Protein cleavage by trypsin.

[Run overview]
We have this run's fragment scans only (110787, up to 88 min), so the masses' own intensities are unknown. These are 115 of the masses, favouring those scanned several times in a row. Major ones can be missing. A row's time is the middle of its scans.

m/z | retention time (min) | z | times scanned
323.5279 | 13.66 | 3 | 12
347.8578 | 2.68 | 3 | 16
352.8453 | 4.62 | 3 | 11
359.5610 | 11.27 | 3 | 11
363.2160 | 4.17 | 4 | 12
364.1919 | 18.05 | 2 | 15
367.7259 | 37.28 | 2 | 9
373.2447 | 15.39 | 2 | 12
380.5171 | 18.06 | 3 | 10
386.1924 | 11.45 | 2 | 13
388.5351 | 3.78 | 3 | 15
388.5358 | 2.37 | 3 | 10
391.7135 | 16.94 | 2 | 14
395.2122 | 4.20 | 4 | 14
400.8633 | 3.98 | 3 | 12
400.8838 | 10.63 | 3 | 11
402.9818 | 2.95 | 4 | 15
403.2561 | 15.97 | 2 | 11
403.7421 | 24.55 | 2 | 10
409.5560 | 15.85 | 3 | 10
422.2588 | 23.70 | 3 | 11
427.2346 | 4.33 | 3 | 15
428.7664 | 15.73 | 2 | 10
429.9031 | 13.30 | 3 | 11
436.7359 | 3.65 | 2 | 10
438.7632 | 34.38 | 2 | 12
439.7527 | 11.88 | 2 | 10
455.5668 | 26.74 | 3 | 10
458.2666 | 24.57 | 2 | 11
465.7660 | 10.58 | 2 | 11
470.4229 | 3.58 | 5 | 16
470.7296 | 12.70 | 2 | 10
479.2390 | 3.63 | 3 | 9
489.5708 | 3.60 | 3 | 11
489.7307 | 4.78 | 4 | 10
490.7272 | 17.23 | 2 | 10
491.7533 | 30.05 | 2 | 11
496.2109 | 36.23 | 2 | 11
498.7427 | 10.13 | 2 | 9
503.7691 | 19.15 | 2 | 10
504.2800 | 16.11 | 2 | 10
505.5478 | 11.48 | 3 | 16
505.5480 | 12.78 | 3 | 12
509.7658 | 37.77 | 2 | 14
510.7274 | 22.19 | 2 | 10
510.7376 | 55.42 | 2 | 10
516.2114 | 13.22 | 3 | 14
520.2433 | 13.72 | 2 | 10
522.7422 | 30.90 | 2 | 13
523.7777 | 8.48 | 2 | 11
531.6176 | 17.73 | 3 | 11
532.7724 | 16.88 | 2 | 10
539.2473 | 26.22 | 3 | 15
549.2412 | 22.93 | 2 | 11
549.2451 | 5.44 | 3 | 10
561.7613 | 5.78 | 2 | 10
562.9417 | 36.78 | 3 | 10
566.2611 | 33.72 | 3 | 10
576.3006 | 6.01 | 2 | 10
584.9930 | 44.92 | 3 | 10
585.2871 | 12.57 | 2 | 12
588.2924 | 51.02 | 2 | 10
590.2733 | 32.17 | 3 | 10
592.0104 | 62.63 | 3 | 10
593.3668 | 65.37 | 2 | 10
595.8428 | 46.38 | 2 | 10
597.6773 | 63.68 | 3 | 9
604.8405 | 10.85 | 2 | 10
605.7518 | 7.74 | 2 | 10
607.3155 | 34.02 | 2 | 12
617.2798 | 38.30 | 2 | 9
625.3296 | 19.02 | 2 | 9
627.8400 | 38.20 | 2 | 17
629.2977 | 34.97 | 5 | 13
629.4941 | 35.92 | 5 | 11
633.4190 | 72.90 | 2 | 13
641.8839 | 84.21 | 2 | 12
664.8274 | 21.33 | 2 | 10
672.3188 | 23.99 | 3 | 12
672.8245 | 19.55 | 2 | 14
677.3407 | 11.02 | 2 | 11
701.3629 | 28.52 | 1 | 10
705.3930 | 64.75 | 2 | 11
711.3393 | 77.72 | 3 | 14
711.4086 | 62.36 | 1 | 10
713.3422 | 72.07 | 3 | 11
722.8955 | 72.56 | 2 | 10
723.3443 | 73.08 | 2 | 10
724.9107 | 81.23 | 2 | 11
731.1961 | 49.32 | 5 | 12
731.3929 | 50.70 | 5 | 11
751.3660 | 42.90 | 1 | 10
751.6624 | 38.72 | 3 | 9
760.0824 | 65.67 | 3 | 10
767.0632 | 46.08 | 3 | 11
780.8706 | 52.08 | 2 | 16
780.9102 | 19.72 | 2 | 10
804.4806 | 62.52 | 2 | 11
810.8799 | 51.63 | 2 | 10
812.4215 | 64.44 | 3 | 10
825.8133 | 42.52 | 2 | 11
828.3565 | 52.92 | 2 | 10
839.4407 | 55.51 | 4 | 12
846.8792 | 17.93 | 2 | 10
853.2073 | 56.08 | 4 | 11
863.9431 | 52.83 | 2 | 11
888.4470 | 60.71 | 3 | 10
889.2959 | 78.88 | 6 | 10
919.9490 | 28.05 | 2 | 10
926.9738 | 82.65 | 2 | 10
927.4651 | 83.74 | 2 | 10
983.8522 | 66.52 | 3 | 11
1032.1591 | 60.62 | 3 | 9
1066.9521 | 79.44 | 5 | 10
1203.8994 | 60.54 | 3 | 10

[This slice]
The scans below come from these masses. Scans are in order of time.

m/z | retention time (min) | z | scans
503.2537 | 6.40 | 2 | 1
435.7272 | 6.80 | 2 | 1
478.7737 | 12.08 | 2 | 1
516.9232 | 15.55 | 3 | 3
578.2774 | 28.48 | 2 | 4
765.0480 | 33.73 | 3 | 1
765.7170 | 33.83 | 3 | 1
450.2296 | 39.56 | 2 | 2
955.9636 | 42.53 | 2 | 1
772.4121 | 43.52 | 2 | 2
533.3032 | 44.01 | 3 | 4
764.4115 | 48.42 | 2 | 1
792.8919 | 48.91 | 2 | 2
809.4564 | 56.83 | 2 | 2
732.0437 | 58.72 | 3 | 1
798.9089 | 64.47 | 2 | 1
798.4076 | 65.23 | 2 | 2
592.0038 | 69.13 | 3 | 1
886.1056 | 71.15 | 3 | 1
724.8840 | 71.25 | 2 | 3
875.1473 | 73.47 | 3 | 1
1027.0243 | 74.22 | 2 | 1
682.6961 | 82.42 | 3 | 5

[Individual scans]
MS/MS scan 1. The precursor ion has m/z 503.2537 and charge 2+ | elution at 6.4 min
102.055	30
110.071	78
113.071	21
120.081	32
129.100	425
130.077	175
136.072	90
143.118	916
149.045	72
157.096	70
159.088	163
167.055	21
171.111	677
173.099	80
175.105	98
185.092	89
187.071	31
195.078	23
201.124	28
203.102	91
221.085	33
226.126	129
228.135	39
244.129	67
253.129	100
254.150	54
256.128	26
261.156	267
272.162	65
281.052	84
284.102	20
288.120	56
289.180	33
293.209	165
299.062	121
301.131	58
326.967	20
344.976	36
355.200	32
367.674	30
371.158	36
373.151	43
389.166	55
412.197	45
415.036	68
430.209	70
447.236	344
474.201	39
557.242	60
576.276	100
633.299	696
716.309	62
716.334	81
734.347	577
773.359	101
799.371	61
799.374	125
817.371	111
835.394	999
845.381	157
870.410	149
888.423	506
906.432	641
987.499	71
Leading candidate: VATTGEWNK (99%)
Ion assignments: y2 (261.156); y3 (447.236); y4 (576.276); y5 (633.299); y6 (734.347); y6²⁺ (367.674); y7 (835.394); y8 (906.432); b2 (171.111); b3 (272.162); y2-NH3 (244.129); y3-NH3 (430.209); y6-H2O (716.334); y8-H2O (888.423); b3-H2O (254.150); b4-H2O (355.200); a2 (143.118); int TT-H2O (185.092); int GE (187.071); int TT (203.102); int TGE (288.120); int WN (301.131); int GEW (373.151); int TTGE (389.166); int TGEW (474.201); imm(E) (102.055)

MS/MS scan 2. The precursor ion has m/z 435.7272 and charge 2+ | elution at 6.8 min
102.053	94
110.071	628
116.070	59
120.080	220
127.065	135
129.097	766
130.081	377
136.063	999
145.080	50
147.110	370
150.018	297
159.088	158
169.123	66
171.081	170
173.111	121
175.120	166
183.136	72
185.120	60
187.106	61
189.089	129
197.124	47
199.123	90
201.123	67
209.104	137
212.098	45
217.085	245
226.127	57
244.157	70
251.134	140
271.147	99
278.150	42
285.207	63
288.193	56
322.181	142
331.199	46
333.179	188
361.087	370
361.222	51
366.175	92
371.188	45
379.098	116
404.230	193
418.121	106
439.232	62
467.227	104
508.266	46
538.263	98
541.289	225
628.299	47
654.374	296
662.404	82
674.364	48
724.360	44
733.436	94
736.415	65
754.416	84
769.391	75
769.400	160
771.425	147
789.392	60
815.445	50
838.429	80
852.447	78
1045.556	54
Leading candidate: TDLHAWK (98%)
Ion assignments: y1 (147.110); y3 (404.230); y4 (541.289); y4²⁺ (271.147); y5 (654.374); y6 (769.400); b2 (217.085); b4 (467.227); b5 (538.263); a2 (189.089); a4 (439.232); int LHAW (508.266); imm(H) (110.071)

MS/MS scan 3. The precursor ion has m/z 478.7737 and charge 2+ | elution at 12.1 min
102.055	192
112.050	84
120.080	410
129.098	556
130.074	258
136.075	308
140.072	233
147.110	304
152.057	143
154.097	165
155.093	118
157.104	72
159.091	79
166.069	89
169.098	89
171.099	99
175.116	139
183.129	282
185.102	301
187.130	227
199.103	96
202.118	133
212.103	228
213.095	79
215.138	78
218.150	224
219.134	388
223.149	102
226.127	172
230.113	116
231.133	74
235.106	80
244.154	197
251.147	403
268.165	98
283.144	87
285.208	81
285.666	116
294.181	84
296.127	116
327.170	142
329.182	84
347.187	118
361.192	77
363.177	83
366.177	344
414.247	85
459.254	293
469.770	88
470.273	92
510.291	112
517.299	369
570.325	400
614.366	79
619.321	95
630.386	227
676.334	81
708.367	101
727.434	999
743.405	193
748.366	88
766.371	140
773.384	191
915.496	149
Leading candidate: QTPLGIEAK (99%)
Ion assignments: y2 (218.150); y5 (517.299); y6 (630.386); y7 (727.434); b2 (230.113); b3 (327.170); y3-H2O (329.182); b2-H2O (212.103); a2 (202.118); prec-H2O²⁺ (469.770); int PLG (268.165); int PLGIE (510.291); imm(E) (102.055); prec-H2O²⁺ 13C (470.273)

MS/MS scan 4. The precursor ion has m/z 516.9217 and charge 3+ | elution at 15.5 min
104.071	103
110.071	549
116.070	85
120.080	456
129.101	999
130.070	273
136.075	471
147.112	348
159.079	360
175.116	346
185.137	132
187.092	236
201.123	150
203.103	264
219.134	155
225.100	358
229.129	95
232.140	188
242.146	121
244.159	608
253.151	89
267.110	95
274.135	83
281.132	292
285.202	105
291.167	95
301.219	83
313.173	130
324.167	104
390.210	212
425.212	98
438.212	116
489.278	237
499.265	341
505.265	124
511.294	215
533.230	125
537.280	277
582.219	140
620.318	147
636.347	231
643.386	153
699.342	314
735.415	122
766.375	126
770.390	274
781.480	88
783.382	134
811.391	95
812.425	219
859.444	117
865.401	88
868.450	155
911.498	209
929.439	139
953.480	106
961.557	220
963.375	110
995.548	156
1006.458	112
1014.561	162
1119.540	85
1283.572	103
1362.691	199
Leading candidate: LESEHAVYMVASGR (98%)
Ion assignments: y1 (175.116); y2 (232.140); y4 (390.210); y5 (489.278); y6 (620.318); y7 (783.382); y9 (953.480); b7 (766.375); b8 (929.439); y4-NH3²⁺ (187.092); imm(H) (110.071); imm(Y) (136.075)
Likely interfering peptide: SHVNVVVIGHVDSGK/3 at m/z 516.28, with y1 (147.112); b2 (225.100); y3 (291.167); b3 (324.167); b4 (438.212); y5 (505.265); b5 (537.280); b6 (636.347); y7 (699.342); b7 (735.415); y8 (812.425); y9 (911.498)

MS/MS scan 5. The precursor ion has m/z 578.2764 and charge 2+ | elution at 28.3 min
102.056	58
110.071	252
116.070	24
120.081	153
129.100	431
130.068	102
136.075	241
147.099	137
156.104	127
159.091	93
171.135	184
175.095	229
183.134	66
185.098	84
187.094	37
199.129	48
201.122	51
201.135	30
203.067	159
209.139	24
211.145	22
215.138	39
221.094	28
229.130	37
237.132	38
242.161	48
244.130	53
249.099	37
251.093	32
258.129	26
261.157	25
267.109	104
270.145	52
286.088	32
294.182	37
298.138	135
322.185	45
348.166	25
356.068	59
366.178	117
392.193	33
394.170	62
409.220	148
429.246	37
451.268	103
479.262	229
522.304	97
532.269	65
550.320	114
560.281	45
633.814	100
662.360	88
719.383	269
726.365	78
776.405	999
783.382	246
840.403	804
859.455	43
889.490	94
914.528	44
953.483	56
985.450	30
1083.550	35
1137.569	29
Leading candidate: DSLGGGM[Oxidation]ISFR (99%)
Ion assignments: y2 (322.185); y3 (409.220); y4 (522.304); y6 (726.365); y7 (783.382); y7²⁺ (392.193); y8 (840.403); y9 (953.483); b2 (203.067); y6-CH4SO (662.360); y7-CH4SO (719.383); y8-CH4SO (776.405); y9-CH4SO (889.490); b3-H2O (298.138); imm(F) (120.081)

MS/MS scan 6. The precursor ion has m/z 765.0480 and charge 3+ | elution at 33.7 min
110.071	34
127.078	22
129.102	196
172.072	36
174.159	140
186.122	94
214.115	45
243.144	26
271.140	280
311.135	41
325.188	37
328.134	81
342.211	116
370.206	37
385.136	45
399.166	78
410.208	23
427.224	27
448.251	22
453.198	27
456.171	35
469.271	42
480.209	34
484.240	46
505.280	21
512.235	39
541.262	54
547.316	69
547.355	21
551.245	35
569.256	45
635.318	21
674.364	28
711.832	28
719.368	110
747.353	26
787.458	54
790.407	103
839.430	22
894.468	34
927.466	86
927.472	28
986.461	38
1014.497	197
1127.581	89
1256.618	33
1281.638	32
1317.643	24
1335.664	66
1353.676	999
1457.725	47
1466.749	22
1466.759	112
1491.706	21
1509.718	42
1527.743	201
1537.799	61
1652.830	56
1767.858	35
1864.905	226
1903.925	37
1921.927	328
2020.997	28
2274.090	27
Leading candidate: VGNVGADDVLPEVSHAGDIATTR (90%)
Ion assignments: y4 (448.251); y11 (1127.581); y12 (1256.618); y13 (1353.676); y14 (1466.759); b3 (271.140); b4 (370.206); b5 (427.224); b5-NH3 (410.208); a2 (129.102); a3 (243.144); a4 (342.211); imm(H) (110.071)

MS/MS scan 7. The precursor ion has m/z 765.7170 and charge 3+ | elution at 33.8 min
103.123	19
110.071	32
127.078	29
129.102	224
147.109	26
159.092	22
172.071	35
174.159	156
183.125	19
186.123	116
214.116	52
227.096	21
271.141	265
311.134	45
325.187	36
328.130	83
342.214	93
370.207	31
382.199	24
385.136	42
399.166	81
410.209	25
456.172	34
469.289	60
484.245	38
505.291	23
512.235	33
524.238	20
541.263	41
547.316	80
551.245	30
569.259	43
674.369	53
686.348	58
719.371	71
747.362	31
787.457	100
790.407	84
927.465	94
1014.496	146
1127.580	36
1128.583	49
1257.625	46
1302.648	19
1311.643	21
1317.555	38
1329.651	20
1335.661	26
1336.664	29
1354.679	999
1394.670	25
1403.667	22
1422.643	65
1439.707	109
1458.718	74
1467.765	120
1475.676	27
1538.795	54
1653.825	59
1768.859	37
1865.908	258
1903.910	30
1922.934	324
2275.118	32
Leading candidate: VGNVGADDVLPEVSHAGDIATTR with an M+2 precursor (50%)
Ion assignments: y11 (1127.580); b3 (271.141); b4 (370.207); y13-NH3 (1336.664); b5-NH3 (410.209); b14-NH3 (1335.661); a2 (129.102); a4 (342.214); imm(H) (110.071); y11 13C (1128.583)

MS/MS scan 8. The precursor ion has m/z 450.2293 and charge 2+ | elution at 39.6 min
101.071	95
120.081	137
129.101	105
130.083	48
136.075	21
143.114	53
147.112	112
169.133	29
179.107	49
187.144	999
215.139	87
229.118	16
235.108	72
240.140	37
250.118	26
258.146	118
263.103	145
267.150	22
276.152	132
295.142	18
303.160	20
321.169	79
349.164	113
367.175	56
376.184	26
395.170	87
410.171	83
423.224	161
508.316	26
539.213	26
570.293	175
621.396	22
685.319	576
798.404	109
Leading candidate: TLDFFEK (99%)
Ion assignments: y1 (147.112); y2 (276.152); y3 (423.224); y4 (570.293); y5 (685.319); y6 (798.404); b2 (215.139); y1-H2O (129.101); y2-H2O (258.146); a2 (187.144); int LD (229.118); int DF-CO (235.108); int DF (263.103); int FF-CO (267.150); int FF (295.142); int LDF (376.184); int DFF (410.171); int DFFE (539.213); imm(F) (120.081)

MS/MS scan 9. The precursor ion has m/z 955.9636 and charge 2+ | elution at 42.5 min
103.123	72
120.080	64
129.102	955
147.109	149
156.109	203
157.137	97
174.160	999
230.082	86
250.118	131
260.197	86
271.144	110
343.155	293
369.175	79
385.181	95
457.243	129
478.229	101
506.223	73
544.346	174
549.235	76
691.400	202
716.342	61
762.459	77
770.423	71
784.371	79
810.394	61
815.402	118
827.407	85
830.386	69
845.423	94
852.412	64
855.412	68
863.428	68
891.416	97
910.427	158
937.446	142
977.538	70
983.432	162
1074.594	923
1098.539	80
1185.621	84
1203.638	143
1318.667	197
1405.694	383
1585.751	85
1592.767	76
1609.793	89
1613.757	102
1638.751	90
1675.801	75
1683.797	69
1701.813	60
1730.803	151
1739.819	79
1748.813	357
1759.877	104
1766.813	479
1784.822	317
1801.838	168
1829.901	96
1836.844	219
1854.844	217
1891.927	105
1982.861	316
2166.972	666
Leading candidate: IDNYSDEPTNAFGQVLK (99%)
Ion assignments: y2 (260.197); y5 (544.346); y7 (762.459); y9 (977.538); y10 (1074.594); y11 (1203.638); y12 (1318.667); y13 (1405.694); b4 (506.223); y1-H2O (129.102); y11-H2O (1185.621); a4 (478.229); imm(F) (120.080)

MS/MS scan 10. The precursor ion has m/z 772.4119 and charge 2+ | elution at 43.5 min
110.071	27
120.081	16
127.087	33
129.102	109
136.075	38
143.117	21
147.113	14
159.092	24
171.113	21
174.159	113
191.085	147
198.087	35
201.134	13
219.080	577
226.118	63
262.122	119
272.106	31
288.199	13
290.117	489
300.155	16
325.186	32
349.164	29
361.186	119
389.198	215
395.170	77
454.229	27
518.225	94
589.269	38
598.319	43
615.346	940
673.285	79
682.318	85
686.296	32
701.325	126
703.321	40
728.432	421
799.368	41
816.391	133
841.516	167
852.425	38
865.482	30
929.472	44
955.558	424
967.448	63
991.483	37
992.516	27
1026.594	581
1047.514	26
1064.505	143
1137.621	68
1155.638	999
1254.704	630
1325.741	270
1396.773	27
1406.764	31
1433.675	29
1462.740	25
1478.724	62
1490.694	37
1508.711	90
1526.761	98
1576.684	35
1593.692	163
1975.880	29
Leading candidate: M[Oxidation]AAVEANLLPETLR (99%)
Ion assignments: y5 (615.346); y6 (728.432); y7 (841.516); y8 (955.558); y9 (1026.594); y10 (1155.638); y11 (1254.704); y12 (1325.741); y13 (1396.773); b2 (219.080); b3 (290.117); b5 (518.225); b6 (589.269); b8 (816.391); b9 (929.472); y5-NH3 (598.319); y10-H2O (1137.621); b3-CH4SO (226.118); b3-H2O (272.106); b4-CH4SO (325.186); b5-CH4SO (454.229); b8-NH3 (799.368); b9-CH4SO (865.482); a2 (191.085); a3 (262.122); int AV-CO (143.117); int AV (171.113); int AVE (300.155)

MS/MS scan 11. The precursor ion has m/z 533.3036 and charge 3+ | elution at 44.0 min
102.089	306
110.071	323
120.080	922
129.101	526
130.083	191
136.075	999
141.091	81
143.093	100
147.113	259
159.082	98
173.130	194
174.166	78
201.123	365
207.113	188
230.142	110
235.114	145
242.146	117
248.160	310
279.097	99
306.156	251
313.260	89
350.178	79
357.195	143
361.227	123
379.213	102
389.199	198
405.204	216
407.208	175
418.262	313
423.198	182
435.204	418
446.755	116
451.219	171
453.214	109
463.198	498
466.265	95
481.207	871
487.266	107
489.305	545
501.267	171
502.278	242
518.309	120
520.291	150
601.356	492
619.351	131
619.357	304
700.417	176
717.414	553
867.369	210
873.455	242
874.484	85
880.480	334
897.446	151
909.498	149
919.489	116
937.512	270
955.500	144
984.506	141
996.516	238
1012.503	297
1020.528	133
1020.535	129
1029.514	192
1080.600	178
Leading candidate: VPAHLTVYDIAGLTK (99%)
Ion assignments: y1 (147.113); y2 (248.160); y4 (418.262); y5 (489.305); y7 (717.414); y8 (880.480); y10 (1080.600); b5 (518.309); b6 (619.357); b9 (996.516); y1-H2O (129.101); y4-NH3²⁺ (201.123); b7-H2O (700.417); int PAH (306.156); int PAHLT (520.291); imm(H) (110.071); imm(Y) (136.075)

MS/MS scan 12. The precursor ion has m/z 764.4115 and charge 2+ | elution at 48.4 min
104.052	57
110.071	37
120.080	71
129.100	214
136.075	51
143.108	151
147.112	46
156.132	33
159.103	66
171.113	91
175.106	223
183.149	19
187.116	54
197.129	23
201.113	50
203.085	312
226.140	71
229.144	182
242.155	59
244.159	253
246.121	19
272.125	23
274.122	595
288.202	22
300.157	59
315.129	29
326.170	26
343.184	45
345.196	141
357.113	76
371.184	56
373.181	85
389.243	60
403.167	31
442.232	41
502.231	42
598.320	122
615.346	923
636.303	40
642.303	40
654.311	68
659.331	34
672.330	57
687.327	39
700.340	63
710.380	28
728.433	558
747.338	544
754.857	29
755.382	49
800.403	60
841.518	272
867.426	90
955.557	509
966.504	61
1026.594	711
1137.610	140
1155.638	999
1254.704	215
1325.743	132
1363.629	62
Against scan 10, the neutral mass is about 16.00 Da lighter. Recurring here: that scan's y5, y6, y7, y8, y9, y10, y11 and y12. Moved by the same mass: scan 10's b2 to 203.085, b3 to 274.122, b5 to 502.231, b8 to 800.403.
Leading candidate: MAAVEANLLPETLR (99%)
Ion assignments: y2 (288.202); y5 (615.346); y6 (728.433); y7 (841.518); y8 (955.557); y9 (1026.594); y10 (1155.638); y11 (1254.704); y12 (1325.743); b2 (203.085); b3 (274.122); b5 (502.231); b8 (800.403); y5-NH3 (598.320); int AV (171.113); int AVE (300.157); int EAN (315.129); imm(M) (104.052)

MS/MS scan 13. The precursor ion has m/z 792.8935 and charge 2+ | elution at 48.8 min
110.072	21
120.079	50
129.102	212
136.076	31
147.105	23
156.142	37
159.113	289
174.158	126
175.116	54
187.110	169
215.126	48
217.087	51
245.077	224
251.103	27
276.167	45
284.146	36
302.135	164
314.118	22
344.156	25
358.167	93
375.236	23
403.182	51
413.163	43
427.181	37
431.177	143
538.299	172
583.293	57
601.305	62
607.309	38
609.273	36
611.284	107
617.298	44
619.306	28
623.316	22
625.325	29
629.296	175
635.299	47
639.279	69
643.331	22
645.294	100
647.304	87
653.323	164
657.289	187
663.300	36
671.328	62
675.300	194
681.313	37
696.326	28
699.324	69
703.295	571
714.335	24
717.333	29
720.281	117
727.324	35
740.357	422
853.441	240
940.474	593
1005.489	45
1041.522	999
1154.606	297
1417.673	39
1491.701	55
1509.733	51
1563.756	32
Leading candidate: SVDELTSLSDYVTR (99%)
Ion assignments: y1 (175.116); y2 (276.167); y3 (375.236); y4 (538.299); y5 (653.323); y6 (740.357); y7 (853.441); y8 (940.474); y9 (1041.522); y10 (1154.606); b2 (187.110); b3 (302.135); b4 (431.177); b4-H2O (413.163); b7-H2O (714.335); a2 (159.113); a4 (403.182); int DE (245.077); imm(Y) (136.076)

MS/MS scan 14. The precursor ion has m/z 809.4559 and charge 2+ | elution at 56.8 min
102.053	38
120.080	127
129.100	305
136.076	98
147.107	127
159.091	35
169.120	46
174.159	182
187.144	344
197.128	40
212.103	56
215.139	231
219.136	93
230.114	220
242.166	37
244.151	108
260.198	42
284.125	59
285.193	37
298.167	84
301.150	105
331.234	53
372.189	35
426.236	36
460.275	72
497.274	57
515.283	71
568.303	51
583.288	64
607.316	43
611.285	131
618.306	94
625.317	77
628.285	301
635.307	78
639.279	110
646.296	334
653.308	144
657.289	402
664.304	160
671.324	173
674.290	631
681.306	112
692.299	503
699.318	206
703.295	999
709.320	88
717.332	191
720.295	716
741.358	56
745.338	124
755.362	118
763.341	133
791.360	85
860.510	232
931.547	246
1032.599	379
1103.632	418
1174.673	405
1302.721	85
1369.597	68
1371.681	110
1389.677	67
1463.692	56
Leading candidate: TLTQAATASSLLEALK (99%)
Ion assignments: y2 (260.198); y3 (331.234); y4 (460.275); y8 (860.510); y9 (931.547); y10 (1032.599); y11 (1103.632); y12 (1174.673); y13 (1302.721); b2 (215.139); b5 (515.283); b2-H2O (197.128); b4-H2O (426.236); b5-H2O (497.274); a2 (187.144); int TQA (301.150); int TQAA (372.189)

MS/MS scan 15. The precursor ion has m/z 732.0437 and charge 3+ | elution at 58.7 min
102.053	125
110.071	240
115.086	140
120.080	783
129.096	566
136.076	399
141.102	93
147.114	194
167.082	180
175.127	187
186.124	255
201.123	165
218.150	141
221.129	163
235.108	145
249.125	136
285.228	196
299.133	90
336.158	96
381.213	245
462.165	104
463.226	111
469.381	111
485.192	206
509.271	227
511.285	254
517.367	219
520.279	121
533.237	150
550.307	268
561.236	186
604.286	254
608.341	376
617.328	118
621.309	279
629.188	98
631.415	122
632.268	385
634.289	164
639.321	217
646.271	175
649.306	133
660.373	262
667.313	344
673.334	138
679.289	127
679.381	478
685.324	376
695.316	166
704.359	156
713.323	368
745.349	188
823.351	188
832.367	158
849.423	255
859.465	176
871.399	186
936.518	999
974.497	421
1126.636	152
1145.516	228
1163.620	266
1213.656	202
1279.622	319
Leading candidate: AGDW[Dioxidation]VAISGAAGGLGSLAVQYAK (85%)
Ion assignments: y1 (147.114); y2 (218.150); y3 (381.213); y4 (509.271); y5 (608.341); y6 (679.381); y9 (936.518); y12 (1163.620); b4 (462.165); b5 (561.236); b6 (632.268); b7 (745.349); b8 (832.367); b13 (1145.516); y2-NH3 (201.123); b9-H2O (871.399); a5 (533.237); imm(Y) (136.076)

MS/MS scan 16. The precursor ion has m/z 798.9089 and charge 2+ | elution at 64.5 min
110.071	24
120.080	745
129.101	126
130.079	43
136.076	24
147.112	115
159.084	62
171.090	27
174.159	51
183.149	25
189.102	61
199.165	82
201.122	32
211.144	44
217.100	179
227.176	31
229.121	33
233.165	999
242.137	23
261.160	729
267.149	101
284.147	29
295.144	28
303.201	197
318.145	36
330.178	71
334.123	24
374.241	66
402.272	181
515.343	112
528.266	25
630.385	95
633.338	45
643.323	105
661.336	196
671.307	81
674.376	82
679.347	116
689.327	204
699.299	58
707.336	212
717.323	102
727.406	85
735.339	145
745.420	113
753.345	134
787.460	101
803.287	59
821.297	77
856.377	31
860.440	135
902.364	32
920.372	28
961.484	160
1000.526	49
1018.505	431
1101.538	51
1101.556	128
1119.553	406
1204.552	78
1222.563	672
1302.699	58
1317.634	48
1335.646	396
Leading candidate: FLLCTGTDDDIVGVK with an M+1 precursor (99%)
Ion assignments: y1 (147.112); y3 (303.201); y4 (402.272); y6 (630.385); y8 (860.440); y9 (961.484); y10 (1018.505); y11 (1119.553); y12 (1222.563); y13 (1335.646); b2 (261.160); b3 (374.241); y1-H2O (129.101); y11-H2O (1101.538); y12-H2O (1204.552); y13-H2O (1317.634); a2 (233.165); int LC (217.100); int LL (227.176); imm(F) (120.080)

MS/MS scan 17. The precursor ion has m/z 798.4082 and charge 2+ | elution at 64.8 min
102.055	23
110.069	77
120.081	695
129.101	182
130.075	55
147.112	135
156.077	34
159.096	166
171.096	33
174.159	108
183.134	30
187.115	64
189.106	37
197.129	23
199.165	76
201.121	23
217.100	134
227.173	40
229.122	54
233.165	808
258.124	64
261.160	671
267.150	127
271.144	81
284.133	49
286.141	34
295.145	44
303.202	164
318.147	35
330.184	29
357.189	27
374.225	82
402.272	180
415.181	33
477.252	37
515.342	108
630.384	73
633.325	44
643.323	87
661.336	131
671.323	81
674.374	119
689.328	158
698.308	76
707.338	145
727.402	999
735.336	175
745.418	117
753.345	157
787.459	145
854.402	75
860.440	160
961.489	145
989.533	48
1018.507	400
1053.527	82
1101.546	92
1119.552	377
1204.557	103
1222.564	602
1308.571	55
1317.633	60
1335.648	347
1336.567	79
Leading candidate: FLLCTGTDDDIVGVK (90%)
Ion assignments: y1 (147.112); y3 (303.202); y4 (402.272); y6 (630.384); y7 (745.418); y8 (860.440); y9 (961.489); y10 (1018.507); y11 (1119.552); y12 (1222.564); y13 (1335.648); b2 (261.160); b4 (477.252); y1-H2O (129.101); y7-H2O (727.402); y11-H2O (1101.546); y12-H2O (1204.557); y13-H2O (1317.633); a2 (233.165); int LC-CO (189.106); int LC (217.100); int LL (227.173); int LCT (318.147); int LLC (330.184); imm(F) (120.081)

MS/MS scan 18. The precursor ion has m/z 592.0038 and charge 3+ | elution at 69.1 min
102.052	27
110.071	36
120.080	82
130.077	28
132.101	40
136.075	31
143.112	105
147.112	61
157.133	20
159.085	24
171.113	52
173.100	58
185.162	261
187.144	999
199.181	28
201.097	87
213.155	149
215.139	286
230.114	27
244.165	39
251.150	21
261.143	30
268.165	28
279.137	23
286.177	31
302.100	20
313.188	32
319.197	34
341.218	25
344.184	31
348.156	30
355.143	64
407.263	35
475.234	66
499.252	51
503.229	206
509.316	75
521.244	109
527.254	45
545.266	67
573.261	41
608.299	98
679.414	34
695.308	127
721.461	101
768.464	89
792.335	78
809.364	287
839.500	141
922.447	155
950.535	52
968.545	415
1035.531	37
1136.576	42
Leading candidate: VIIGALATLLNSSSDATK (90%)
Ion assignments: y1 (147.112); y3 (319.197); y8 (809.364); y9 (922.447); y10 (1035.531); y11 (1136.576); y8-NH3 (792.335); b8-H2O (721.461); a2 (185.162); int LAT-H2O (268.165); int LAT (286.177); int GALA (313.188); int LLN (341.218)
Likely interfering peptide: TIEAFLTFIK/2 at m/z 591.84, with b2 (215.139); b3 (344.184); y3 (407.263); y6 (768.464); y7 (839.500); y8 (968.545)

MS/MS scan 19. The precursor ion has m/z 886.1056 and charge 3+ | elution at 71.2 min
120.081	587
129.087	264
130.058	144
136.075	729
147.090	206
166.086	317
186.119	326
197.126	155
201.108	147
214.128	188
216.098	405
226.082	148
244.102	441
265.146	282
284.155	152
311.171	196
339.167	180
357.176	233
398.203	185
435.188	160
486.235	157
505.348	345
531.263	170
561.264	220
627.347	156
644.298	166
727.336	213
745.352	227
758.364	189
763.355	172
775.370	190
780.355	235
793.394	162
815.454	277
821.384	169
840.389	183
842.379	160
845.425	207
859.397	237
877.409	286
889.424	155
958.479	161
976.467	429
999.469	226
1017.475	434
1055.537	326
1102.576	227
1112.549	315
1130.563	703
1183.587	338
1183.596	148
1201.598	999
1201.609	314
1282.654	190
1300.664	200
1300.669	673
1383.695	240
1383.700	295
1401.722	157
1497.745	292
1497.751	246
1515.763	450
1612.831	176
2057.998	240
Leading candidate: ENLFFTHQLAVTNPVSNYTTNVF (90%)
Ion assignments: y1 (166.086); b3 (357.176); b7 (889.424); b8 (1017.475); b9 (1130.563); b10 (1201.598); b11 (1300.669); b12 (1401.722); b13 (1515.763); b14 (1612.831); y6-NH3 (727.336); y7-H2O (840.389); b2-H2O (226.082); b3-H2O (339.167); b4-H2O (486.235); b8-H2O (999.469); b9-H2O (1112.549); b10-H2O (1183.587); b11-H2O (1282.654); b12-H2O (1383.700); b13-H2O (1497.751); b18-H2O (2057.998); a2 (216.098); int NPV (311.171); int NPVS (398.203); int PVSNY (561.264); imm(F) (120.081); imm(Y) (136.075)

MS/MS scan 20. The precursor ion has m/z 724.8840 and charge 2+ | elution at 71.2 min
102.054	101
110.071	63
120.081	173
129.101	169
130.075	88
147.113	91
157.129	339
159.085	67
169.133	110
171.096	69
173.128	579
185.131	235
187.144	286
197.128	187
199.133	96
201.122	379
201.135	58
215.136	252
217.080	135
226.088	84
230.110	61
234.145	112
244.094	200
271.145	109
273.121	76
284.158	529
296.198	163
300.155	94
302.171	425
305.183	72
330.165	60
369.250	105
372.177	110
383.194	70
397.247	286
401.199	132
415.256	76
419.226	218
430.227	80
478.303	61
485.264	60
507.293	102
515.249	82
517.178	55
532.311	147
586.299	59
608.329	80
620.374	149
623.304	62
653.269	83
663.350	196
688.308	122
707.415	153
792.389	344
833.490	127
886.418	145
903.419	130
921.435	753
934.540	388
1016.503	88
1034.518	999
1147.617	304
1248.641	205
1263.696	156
Leading candidate: SLTILEEMLNASK (99%)
Ion assignments: y1 (147.113); y2 (234.145); y3 (305.183); y4 (419.226); y5 (532.311); y6 (663.350); y7 (792.389); y8 (921.435); y9 (1034.518); y10 (1147.617); y11 (1248.641); b2 (201.122); b3 (302.171); b4 (415.256); y1-H2O (129.101); y8-H2O (903.419); y9-H2O (1016.503); b3-H2O (284.158); b4-H2O (397.247); a2 (173.128); int NAS (273.121); int LEE (372.177); int ILEE (485.264); imm(E) (102.054)
Likely interfering peptide: ALDTLTNVLNFVK/2 at m/z 724.41, with b3 (300.155); y4 (507.293); y5 (620.374); y7 (833.490); y8 (934.540); y11 (1263.696)

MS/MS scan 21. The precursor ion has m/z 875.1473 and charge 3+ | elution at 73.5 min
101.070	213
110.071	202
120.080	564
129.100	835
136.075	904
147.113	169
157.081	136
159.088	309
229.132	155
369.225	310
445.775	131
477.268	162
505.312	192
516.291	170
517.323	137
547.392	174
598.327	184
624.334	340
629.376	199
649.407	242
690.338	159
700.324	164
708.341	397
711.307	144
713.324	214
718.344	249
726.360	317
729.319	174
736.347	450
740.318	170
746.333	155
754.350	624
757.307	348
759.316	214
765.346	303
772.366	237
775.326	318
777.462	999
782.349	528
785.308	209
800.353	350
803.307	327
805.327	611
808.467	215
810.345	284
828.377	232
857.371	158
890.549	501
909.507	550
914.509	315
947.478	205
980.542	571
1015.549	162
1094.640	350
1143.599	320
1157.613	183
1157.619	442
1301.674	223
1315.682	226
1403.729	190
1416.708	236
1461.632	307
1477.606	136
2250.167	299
Leading candidate: AGVKPPVQLFGLDGTYATALFTAASK (90%)
Ion assignments: y1 (147.113); y5 (477.268); y6 (624.334); y8 (808.467); y9 (909.507); y10 (980.542); y11 (1143.599); y13 (1301.674); y14 (1416.708); b7 (649.407); b8 (777.462); b9 (890.549); b9²⁺ (445.775); b11 (1094.640); y22-H2O (2250.167); a2 (101.070); imm(F) (120.080); imm(Y) (136.075)

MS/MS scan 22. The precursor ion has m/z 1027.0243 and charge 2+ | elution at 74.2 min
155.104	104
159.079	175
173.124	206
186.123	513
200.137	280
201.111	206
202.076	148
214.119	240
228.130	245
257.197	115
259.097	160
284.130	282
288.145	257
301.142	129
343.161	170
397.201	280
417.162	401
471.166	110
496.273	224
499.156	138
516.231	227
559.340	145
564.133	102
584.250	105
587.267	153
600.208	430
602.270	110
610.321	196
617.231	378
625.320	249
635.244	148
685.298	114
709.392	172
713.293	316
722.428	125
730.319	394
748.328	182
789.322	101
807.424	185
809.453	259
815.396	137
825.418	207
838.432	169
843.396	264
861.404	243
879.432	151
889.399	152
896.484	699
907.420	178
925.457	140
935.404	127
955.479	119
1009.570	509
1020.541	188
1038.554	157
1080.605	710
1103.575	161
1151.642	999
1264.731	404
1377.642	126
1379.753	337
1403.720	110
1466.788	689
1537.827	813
Leading candidate: SAEEVASDIAALSSYGTIRL (99%)
Ion assignments: y6 (722.428); y7 (809.453); y8 (896.484); y9 (1009.570); y10 (1080.605); y11 (1151.642); y12 (1264.731); y13 (1379.753); y14 (1466.788); y15 (1537.827); b2 (159.079); b4 (417.162); b5 (516.231); b6 (587.267); b8 (789.322)

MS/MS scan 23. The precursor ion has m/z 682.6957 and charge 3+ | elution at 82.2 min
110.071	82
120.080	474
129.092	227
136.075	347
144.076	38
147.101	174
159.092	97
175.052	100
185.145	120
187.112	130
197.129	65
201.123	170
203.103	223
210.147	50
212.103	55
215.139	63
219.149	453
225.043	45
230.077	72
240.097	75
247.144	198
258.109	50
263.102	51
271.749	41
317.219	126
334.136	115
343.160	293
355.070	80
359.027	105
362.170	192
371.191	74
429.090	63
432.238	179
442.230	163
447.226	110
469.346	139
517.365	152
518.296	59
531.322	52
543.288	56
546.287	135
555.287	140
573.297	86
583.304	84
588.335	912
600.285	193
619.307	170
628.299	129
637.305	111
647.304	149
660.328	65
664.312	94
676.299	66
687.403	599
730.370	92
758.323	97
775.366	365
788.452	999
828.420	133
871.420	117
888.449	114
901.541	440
Leading candidate: VFDALNDLEQLTVGVDAVK (99%)
Ion assignments: y3 (317.219); y4 (432.238); y5 (531.322); y6 (588.335); y7 (687.403); y8 (788.452); y9 (901.541); b2 (247.144); b3 (362.170); b5 (546.287); b6 (660.328); b7 (775.366); b8 (888.449); b7-NH3 (758.323); b8-NH3 (871.420); a2 (219.149); a5 (518.296); int LT-H2O (197.129); int TV (201.123); int LT (215.139); int ND (230.077); int EQ-H2O (240.097); int EQ (258.109); int FD (263.102); int LND (343.160); int LEQ (371.191); int FDAL (447.226); imm(F) (120.080)

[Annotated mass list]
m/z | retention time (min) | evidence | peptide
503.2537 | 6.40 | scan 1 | VATTGEWNK
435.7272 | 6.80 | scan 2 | TDLHAWK
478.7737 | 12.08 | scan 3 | QTPLGIEAK
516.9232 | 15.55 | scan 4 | LESEHAVYMVASGR
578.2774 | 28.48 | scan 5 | DSLGGGM[Oxidation]ISFR
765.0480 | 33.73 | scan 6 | VGNVGADDVLPEVSHAGDIATTR
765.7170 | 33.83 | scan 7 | VGNVGADDVLPEVSHAGDIATTR with an M+2 precursor (uncertain)
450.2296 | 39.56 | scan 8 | TLDFFEK
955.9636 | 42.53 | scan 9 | IDNYSDEPTNAFGQVLK
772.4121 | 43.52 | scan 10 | M[Oxidation]AAVEANLLPETLR
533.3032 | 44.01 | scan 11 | VPAHLTVYDIAGLTK
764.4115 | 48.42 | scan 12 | MAAVEANLLPETLR
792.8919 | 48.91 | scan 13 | SVDELTSLSDYVTR
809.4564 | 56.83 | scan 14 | TLTQAATASSLLEALK
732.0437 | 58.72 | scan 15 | AGDW[Dioxidation]VAISGAAGGLGSLAVQYAK
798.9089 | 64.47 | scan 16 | FLLCTGTDDDIVGVK with an M+1 precursor
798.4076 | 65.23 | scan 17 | FLLCTGTDDDIVGVK
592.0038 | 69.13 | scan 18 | VIIGALATLLNSSSDATK
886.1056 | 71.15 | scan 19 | ENLFFTHQLAVTNPVSNYTTNVF
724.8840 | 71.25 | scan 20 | SLTILEEMLNASK
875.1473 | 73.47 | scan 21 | AGVKPPVQLFGLDGTYATALFTAASK
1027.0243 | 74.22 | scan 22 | SAEEVASDIAALSSYGTIRL
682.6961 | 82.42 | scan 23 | VFDALNDLEQLTVGVDAVK